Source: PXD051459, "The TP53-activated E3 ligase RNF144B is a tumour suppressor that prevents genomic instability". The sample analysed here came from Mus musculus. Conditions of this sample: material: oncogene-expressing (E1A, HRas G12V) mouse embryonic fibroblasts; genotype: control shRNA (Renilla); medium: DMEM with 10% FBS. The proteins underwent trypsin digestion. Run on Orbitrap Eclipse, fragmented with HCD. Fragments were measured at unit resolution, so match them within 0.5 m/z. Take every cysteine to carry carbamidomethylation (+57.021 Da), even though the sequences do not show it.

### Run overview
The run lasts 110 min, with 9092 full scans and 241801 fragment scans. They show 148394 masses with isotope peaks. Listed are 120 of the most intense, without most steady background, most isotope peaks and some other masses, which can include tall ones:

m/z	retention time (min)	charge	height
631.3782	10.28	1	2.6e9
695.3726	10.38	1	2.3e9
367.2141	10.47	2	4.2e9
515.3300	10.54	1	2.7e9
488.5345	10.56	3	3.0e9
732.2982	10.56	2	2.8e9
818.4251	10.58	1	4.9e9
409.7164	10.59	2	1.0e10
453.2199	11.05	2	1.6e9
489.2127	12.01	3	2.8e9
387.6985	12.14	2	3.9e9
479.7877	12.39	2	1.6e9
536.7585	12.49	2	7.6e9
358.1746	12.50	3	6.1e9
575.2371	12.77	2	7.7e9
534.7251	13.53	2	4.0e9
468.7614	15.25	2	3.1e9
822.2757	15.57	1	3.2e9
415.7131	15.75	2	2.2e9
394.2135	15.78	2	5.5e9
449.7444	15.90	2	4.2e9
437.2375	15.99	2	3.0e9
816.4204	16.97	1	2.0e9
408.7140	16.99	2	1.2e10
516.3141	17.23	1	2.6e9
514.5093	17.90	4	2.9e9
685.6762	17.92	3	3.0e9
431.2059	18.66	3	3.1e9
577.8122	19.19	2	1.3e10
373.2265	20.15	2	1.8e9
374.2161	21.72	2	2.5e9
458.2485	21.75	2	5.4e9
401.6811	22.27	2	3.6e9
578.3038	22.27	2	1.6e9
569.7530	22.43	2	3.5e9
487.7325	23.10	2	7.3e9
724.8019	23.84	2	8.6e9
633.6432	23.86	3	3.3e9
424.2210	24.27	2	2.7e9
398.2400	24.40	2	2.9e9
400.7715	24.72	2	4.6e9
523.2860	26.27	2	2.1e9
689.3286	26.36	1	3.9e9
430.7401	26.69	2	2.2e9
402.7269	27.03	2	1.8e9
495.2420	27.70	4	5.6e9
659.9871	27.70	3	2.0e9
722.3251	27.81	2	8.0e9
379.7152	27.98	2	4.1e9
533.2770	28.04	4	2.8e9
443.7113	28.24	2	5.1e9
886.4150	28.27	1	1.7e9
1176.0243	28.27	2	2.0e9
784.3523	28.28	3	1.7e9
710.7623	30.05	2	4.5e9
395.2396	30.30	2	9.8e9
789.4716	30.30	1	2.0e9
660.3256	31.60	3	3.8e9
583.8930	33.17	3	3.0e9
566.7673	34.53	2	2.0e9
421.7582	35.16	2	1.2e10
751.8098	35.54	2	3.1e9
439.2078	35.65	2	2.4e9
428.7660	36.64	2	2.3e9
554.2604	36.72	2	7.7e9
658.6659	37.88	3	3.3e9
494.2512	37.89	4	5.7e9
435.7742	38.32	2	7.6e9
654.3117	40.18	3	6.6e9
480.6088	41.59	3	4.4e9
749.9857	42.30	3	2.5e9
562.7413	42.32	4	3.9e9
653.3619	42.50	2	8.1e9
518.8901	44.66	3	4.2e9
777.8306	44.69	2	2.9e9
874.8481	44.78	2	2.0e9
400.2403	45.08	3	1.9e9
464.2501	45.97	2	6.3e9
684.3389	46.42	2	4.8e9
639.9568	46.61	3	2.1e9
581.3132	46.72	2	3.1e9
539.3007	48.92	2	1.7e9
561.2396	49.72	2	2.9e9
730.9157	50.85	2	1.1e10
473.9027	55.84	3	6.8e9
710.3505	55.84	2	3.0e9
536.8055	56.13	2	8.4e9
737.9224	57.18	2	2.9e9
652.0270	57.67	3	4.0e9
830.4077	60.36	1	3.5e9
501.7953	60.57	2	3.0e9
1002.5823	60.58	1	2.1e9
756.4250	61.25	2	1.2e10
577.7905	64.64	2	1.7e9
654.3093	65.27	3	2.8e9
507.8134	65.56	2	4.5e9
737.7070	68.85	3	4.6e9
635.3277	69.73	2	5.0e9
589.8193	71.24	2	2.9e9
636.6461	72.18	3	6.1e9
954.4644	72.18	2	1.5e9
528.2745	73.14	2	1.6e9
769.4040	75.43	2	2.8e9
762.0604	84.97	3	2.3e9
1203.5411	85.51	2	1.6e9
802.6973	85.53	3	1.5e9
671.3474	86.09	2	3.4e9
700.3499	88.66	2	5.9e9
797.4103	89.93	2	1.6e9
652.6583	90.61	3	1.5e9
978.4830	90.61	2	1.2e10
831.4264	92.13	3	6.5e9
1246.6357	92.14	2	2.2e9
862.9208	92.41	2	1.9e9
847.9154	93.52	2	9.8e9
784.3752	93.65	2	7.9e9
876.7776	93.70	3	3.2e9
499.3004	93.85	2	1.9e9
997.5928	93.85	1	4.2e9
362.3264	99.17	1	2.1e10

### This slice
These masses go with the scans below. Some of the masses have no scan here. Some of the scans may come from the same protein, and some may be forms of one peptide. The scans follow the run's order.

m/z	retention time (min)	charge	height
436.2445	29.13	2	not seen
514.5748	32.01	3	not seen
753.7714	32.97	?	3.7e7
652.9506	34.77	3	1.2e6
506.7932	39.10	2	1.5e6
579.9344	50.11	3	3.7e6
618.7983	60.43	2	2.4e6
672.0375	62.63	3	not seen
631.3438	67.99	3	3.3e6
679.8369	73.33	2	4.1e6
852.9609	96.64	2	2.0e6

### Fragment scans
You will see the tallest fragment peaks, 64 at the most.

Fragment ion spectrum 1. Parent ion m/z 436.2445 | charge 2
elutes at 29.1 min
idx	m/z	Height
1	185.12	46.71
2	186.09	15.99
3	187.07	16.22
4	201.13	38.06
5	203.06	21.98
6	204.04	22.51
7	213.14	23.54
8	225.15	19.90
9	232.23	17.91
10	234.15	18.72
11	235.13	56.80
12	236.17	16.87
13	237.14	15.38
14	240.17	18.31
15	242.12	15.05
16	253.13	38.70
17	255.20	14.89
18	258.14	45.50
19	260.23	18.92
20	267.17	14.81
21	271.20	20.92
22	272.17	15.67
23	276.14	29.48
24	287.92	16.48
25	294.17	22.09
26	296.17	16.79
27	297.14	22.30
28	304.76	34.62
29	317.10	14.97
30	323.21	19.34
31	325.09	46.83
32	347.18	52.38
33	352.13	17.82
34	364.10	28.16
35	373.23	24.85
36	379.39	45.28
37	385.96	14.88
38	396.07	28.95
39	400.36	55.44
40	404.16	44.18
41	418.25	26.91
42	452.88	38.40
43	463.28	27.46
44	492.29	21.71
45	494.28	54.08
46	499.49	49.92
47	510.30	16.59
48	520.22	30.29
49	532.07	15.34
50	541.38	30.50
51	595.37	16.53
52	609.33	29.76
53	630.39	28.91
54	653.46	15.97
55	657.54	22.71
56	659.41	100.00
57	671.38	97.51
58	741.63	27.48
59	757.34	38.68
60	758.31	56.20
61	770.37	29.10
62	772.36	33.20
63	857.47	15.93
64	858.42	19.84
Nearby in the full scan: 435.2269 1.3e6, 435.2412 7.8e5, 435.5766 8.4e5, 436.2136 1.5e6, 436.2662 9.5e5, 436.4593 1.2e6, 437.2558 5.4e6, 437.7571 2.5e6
What each peak is:
* 400.36 = y4
* 499.49 = y5 +V
* 659.41 = y6 +C
* 772.36 = y7 +L
* 213.14 = b2 +VL
* 373.23 = b3 +C
* 255.20 = y2-NH3
* 185.12 = a2
Suggested sequence: VLCVGAPR - 80% or something else - 20%
Source protein: rRNA N(6)-adenosine-methyltransferase ZCCHC4 (Zcchc4, Q8BKW4), if the peptide is right

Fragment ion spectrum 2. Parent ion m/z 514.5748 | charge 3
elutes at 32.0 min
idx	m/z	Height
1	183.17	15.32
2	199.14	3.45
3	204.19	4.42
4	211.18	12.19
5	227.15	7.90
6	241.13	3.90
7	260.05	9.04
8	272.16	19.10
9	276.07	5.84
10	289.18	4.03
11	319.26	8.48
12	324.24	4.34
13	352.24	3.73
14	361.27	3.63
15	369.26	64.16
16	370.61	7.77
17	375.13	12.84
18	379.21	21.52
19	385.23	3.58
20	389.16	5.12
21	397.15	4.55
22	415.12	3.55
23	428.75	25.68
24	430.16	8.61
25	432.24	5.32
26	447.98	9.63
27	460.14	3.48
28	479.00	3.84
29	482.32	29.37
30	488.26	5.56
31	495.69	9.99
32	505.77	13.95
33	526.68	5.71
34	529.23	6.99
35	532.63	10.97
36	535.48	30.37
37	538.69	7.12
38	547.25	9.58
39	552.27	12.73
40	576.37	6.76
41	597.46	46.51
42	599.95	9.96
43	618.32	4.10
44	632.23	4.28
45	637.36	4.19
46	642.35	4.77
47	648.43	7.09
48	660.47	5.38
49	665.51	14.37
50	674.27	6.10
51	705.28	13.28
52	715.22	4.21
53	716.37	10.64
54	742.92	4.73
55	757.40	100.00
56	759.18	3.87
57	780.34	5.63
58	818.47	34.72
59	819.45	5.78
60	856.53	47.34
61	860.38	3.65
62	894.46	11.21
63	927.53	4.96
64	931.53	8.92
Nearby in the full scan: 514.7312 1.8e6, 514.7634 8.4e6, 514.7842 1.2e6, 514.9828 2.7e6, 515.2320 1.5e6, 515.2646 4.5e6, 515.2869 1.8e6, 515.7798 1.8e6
What each peak is:
* 204.19 = y2 +GK
* 319.26 = y3 +D
* 535.48 = y5 +SE
* 648.43 = y6 +L
* 715.22 = y13++
* 552.27 = b5
* 665.51 = b6 +I
* 780.34 = b7 +D
* 894.46 = b8 +N
* 447.98 = b8++
* 352.24 = a3
* 430.16 = y4-H2O or y8-H2O++
Suggested sequence: LHEDGIDNLSEDGK - 99%
Source protein: tRNA pseudouridine synthase Pus10 (Pus10, Q9D3U0)

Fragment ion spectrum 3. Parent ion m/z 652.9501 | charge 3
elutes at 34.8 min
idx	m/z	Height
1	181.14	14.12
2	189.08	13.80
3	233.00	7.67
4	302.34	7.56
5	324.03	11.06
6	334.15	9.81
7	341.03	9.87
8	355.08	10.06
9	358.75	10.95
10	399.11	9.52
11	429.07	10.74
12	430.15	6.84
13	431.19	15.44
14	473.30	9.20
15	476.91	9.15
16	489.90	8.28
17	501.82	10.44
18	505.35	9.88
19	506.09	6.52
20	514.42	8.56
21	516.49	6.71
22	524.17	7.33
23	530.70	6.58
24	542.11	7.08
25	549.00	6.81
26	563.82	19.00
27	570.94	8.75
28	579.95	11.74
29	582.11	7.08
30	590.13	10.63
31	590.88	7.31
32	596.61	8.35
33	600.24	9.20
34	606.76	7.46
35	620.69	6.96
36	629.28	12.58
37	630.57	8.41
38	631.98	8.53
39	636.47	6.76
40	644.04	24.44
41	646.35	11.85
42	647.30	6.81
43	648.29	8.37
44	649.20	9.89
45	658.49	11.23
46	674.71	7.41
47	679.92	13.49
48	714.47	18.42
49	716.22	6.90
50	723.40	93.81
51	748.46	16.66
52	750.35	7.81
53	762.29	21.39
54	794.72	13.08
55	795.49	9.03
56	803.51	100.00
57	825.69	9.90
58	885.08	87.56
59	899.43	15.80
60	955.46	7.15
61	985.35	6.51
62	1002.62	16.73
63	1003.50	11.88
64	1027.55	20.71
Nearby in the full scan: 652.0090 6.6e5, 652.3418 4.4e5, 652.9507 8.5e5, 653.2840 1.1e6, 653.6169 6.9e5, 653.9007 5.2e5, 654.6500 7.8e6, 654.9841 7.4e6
What each peak is:
* 473.30 = y4
* 762.29 = y6 +CE
* 899.43 = y7 +H
* 1027.55 = y8 +Q
* 514.42 = y8++
* 563.82 = y9++ +V
* 629.28 = y10++ +M
* 679.92 = y11++ +T
* 723.40 = y12++ +S
* 803.51 = y13++ +C
* 885.08 = y14++ +Y
* 189.08 = b2 +ST
* 334.15 = b3-H2O
Suggested sequence: STYCSTMVQHCEALNR - 99%
Source protein: GPN-loop GTPase 3 (Gpn3, Q9D3W4)

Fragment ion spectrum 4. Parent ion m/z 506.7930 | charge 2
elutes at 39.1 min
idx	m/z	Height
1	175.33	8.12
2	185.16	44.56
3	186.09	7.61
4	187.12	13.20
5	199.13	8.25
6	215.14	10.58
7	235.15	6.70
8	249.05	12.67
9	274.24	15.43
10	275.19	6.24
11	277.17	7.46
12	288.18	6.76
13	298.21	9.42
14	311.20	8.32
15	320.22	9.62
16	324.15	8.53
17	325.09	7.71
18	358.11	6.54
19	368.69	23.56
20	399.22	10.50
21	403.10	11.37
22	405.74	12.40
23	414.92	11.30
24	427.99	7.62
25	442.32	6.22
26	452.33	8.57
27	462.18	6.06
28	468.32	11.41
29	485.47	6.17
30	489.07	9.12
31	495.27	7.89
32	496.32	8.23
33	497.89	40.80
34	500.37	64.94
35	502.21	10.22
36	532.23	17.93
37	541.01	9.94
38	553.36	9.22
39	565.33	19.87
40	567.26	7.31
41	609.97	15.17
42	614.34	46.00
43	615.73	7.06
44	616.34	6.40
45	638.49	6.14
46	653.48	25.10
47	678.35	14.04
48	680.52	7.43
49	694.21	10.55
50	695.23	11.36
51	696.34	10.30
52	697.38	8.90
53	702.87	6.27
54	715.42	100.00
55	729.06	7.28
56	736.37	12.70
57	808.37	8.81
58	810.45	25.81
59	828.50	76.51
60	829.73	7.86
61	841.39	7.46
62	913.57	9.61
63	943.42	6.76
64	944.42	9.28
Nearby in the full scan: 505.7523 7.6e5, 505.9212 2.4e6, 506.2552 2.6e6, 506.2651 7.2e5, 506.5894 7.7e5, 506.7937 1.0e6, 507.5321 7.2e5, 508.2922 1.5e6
What each peak is:
* 274.24 = y2 +VR
* 500.37 = y4 +PE
* 614.34 = y5 +N
* 715.42 = y6 +T
* 828.50 = y7 +L
* 414.92 = y7++
* 185.16 = b2 +AL
* 298.21 = b3 +L
* 399.22 = b4 +T
* 495.27 = b5-H2O
* 496.32 = b5-NH3
* 497.89 = parent-H2O++
Suggested sequence: ALLTNPEVR - 99%
Source protein: Cullin-associated NEDD8-dissociated protein 2 (Cand2, Q6ZQ73)

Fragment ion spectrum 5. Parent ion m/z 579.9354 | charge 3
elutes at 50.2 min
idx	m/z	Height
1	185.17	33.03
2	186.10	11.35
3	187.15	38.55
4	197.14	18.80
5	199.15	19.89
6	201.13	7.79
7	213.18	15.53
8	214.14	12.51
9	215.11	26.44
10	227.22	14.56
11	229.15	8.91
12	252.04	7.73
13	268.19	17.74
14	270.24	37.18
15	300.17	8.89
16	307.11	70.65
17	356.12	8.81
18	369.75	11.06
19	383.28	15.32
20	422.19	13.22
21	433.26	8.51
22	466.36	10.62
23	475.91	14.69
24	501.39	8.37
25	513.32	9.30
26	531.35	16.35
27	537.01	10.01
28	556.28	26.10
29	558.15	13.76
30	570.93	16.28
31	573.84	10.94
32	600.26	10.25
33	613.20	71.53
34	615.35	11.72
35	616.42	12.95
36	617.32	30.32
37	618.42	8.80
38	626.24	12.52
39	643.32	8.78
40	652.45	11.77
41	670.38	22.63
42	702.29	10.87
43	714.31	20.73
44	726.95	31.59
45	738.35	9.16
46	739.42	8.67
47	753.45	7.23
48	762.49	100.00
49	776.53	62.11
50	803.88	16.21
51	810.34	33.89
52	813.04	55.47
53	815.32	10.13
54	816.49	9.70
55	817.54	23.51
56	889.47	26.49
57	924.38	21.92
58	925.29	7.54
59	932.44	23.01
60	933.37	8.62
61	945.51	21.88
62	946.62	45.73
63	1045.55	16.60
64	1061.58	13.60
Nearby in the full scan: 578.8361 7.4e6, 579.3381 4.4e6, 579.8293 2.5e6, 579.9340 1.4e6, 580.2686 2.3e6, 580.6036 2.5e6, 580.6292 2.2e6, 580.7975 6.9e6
What each peak is:
* 307.11 = y2 +CK
* 422.19 = y3 +N(+0.98)
* 626.24 = y5 +GF
* 810.34 = y7 +PS
* 924.38 = y8 +N
* 1061.58 = y9 +H
* 531.35 = y9++
* 613.20 = y10++ +Y
* 670.38 = y11++ +D
* 726.95 = y12++ +L
* 762.49 = y13++ +A
* 813.04 = y14++ +T
* 215.11 = b2 +LT
* 513.32 = b9++
* 753.45 = y13-H2O++
* 197.14 = b2-H2O
* 268.19 = b3-H2O
* 187.15 = a2
* 925.29 = y8 isotope
Suggested sequence: LTALDYHNPSGFN(+0.98)CK - 99%
Source protein: RNA transcription, translation and transport factor protein (RTRAF, Q9CQE8)

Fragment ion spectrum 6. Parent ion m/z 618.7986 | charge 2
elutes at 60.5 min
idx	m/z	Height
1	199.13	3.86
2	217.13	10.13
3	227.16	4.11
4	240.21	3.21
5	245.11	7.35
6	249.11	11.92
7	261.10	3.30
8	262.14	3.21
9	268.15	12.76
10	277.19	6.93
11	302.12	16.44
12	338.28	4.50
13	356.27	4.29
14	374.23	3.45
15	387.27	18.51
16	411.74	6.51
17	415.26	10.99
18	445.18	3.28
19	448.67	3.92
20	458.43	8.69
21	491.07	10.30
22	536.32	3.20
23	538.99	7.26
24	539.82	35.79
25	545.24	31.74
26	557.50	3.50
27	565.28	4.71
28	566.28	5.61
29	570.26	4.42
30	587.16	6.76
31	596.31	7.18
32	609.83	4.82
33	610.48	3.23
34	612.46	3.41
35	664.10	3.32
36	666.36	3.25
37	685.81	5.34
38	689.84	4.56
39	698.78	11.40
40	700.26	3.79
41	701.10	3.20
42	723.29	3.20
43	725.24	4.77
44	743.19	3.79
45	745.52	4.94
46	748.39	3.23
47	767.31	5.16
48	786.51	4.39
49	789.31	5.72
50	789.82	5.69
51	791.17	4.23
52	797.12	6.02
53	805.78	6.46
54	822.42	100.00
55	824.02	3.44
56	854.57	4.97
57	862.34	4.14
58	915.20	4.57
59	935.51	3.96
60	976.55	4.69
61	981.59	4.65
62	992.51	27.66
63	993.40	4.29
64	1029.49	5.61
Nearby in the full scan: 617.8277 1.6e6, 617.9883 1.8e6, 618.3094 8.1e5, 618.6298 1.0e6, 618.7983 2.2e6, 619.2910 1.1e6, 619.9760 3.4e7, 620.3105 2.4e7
What each peak is:
* 338.28 = y2 +YR
* 596.31 = y4 +EE
* 822.42 = y6 +PE
* 411.74 = y6++
* 935.51 = y7 +L
* 992.51 = y8 +G
* 545.24 = y9++ +P
* 245.11 = b2 +FP
* 302.12 = b3 +G
* 415.26 = b4 +L
* 227.16 = b2-H2O
* 217.13 = a2
* 387.27 = a4
* 993.40 = y8 isotope
Suggested sequence: FPGLPEEEYR - 99%
Source protein: ATP-binding cassette sub-family F member 3 (Abcf3, Q8K268)

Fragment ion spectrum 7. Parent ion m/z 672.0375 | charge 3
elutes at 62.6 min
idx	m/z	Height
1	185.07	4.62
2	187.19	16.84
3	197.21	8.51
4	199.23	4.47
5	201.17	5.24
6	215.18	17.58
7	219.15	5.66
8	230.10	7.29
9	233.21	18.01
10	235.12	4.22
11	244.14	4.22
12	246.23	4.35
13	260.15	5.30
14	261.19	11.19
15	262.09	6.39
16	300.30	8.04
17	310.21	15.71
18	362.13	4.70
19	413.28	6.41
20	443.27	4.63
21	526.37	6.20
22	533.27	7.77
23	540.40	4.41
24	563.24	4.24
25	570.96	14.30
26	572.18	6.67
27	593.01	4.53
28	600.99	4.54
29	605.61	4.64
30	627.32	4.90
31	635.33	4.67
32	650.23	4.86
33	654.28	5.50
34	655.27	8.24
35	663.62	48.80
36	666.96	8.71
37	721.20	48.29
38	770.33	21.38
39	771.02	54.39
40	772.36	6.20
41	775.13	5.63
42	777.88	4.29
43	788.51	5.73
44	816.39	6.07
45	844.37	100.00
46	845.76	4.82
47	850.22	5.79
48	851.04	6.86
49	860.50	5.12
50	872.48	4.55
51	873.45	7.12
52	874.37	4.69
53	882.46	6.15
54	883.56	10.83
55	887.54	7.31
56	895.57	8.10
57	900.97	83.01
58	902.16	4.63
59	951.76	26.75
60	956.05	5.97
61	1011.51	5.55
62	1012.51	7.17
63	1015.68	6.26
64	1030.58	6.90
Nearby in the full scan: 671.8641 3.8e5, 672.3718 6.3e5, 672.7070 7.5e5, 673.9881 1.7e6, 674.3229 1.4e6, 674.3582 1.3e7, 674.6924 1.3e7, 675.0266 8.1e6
What each peak is:
* 246.23 = y2 +VK
* 887.54 = y8
* 570.96 = y10++ +PR
* 663.62 = y12++ +GQ
* 721.20 = y13++ +N(+0.98)
* 770.33 = y14++ +V
* 844.37 = y15++ +F
* 900.97 = y16++ +L
* 215.18 = b2 +LT
* 443.27 = y4-H2O
* 197.21 = b2-H2O
* 310.21 = b3-H2O
* 187.19 = a2
* 300.30 = a3
Suggested sequence: LTLFVN(+0.98)GQPRPLESSQVK - 80% or LTLFVNGQ(+0.98)PRPLESSQVK - 5%
Positional isomers that this scan does not fully resolve.
Source protein: TFG protein (Tfg, Q9Z1A1)

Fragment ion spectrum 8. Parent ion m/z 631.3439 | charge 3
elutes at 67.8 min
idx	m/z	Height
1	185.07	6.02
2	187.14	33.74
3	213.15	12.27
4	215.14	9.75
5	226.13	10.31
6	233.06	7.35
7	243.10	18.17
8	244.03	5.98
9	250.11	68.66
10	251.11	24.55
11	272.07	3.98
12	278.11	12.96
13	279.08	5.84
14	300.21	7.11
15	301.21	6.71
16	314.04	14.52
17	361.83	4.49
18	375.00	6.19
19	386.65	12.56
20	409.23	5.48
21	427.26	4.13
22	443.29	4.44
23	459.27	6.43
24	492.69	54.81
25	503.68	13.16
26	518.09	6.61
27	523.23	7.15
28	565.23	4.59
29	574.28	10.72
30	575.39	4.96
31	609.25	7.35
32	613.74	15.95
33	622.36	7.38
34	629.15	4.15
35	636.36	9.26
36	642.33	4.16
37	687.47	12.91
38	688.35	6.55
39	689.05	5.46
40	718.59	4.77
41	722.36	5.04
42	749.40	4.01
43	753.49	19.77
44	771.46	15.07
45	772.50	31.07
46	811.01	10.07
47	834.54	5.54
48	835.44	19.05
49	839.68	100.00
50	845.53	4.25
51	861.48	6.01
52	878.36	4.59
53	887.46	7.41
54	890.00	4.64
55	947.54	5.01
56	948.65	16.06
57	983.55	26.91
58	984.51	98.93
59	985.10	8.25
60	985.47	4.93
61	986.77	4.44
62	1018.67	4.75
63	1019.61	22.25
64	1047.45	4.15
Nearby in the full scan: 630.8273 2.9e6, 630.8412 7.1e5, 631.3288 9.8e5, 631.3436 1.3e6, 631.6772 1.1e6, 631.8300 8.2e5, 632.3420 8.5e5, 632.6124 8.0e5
What each peak is:
* 409.23 = y3 +PHR
* 523.23 = y4 +N
* 636.36 = y5 +L
* 749.40 = y6 +L
* 878.36 = y7 +E
* 753.49 = y13++
* 811.01 = y14++ +N(+0.98)
* 839.68 = y15++ +G
* 215.14 = b2 +TL
* 272.07 = b3 +G
* 861.48 = y7-NH3
* 427.26 = b5-NH3
* 187.14 = a2
Suggested sequence: TLGN(+0.98)GRPFAVELLNPHR - 90%
Source protein: tRNA pseudouridine synthase Pus10 (Pus10, Q9D3U0)

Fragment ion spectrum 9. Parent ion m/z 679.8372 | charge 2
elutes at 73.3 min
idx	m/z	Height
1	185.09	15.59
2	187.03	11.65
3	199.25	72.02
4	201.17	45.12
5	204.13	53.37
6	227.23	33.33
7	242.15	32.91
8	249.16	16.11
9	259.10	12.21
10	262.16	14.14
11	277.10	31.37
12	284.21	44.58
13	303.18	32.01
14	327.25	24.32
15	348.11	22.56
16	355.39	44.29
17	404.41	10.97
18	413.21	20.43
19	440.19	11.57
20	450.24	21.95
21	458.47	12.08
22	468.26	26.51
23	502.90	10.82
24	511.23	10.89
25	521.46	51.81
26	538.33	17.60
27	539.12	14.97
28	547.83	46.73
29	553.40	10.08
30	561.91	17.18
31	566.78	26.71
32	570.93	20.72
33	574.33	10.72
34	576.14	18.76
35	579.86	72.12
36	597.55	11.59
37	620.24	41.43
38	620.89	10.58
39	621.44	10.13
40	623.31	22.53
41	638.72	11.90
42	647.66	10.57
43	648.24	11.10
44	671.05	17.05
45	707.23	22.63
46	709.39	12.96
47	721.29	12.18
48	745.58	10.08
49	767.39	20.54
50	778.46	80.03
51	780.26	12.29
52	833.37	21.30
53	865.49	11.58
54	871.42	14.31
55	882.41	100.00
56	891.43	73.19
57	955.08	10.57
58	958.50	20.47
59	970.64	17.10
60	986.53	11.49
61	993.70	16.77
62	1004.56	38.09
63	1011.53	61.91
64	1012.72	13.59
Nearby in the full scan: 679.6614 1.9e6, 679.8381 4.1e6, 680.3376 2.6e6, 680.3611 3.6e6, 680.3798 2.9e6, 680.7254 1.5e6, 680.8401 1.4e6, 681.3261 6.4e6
What each peak is:
* 262.16 = y2 +SR
* 620.24 = y5 +SRD
* 707.23 = y6 +S
* 1004.56 = y9 +PSL
* 502.90 = y9++
* 538.33 = y10++ +A
* 187.03 = b2 +GE
* 284.21 = b3 +P
* 355.39 = b4 +A
* 986.53 = y9-H2O
* 721.29 = b8-H2O
* 327.25 = a4
* 671.05 = parent-H2O++
Suggested sequence: GEPAPSLSSRDSR - 99%
Source protein: mRNA decay activator protein ZFP36L1 (Zfp36l1, P23950)

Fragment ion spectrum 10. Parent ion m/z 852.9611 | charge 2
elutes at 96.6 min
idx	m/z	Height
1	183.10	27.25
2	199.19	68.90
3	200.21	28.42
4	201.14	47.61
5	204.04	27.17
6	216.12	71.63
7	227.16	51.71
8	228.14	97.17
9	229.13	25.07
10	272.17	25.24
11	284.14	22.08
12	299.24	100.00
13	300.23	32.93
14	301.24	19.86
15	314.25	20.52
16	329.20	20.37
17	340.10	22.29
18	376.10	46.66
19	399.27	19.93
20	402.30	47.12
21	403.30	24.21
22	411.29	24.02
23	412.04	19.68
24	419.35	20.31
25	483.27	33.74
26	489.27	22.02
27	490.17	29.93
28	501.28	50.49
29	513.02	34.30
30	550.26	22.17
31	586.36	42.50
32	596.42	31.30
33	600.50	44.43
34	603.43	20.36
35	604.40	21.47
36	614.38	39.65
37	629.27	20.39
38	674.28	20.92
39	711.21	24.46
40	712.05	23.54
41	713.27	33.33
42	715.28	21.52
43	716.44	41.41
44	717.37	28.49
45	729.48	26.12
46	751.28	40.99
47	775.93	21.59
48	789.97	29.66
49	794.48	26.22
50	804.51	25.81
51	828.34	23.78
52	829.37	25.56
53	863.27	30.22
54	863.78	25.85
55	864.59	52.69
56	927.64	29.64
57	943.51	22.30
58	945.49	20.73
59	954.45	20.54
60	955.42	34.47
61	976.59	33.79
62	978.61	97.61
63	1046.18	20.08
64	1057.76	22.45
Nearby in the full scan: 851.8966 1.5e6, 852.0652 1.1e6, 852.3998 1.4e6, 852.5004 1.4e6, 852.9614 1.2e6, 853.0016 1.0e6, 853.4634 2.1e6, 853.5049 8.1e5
What each peak is:
* 204.04 = y2 +GK
* 489.27 = y5 +IAT
* 604.40 = y6 +D
* 864.59 = y8 +IF
* 978.61 = y9 +N
* 216.12 = b3 +SGA
* 329.20 = b4 +I
* 501.28 = b6 +DG
* 614.38 = b7 +I
* 954.45 = b10 +INI
* 483.27 = b6-H2O
* 596.42 = b7-H2O
* 586.36 = a7 or y6-H2O
Suggested sequence: SGAIDGIINIFDIATGK - 99%
Source protein: Superkiller complex protein 8 (Skic8, Q9ERF3)

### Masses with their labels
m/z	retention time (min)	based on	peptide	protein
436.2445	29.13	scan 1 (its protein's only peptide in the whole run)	VLCVGAPR (uncertain)	Zcchc4, if the peptide is right (rests on one peptide)
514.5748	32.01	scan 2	LHEDGIDNLSEDGK	Pus10
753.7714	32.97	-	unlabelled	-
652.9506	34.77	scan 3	STYCSTMVQHCEALNR	Gpn3
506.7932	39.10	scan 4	ALLTNPEVR	Cand2
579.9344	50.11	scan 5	LTALDYHNPSGFN(+0.98)CK	RTRAF
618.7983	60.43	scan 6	FPGLPEEEYR	Abcf3
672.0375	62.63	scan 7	LTLFVN(+0.98)GQPRPLESSQVK (site uncertain)	Tfg
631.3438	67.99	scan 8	TLGN(+0.98)GRPFAVELLNPHR	Pus10
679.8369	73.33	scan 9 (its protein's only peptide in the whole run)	GEPAPSLSSRDSR	Zfp36l1 (rests on one peptide)
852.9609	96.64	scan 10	SGAIDGIINIFDIATGK	Skic8

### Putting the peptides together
- Scans 2 and 8: 2 peptides of tRNA pseudouridine synthase Pus10 (Pus10, Q9D3U0). These scans cover residues 73-86 and 347-363 of its 527 residues.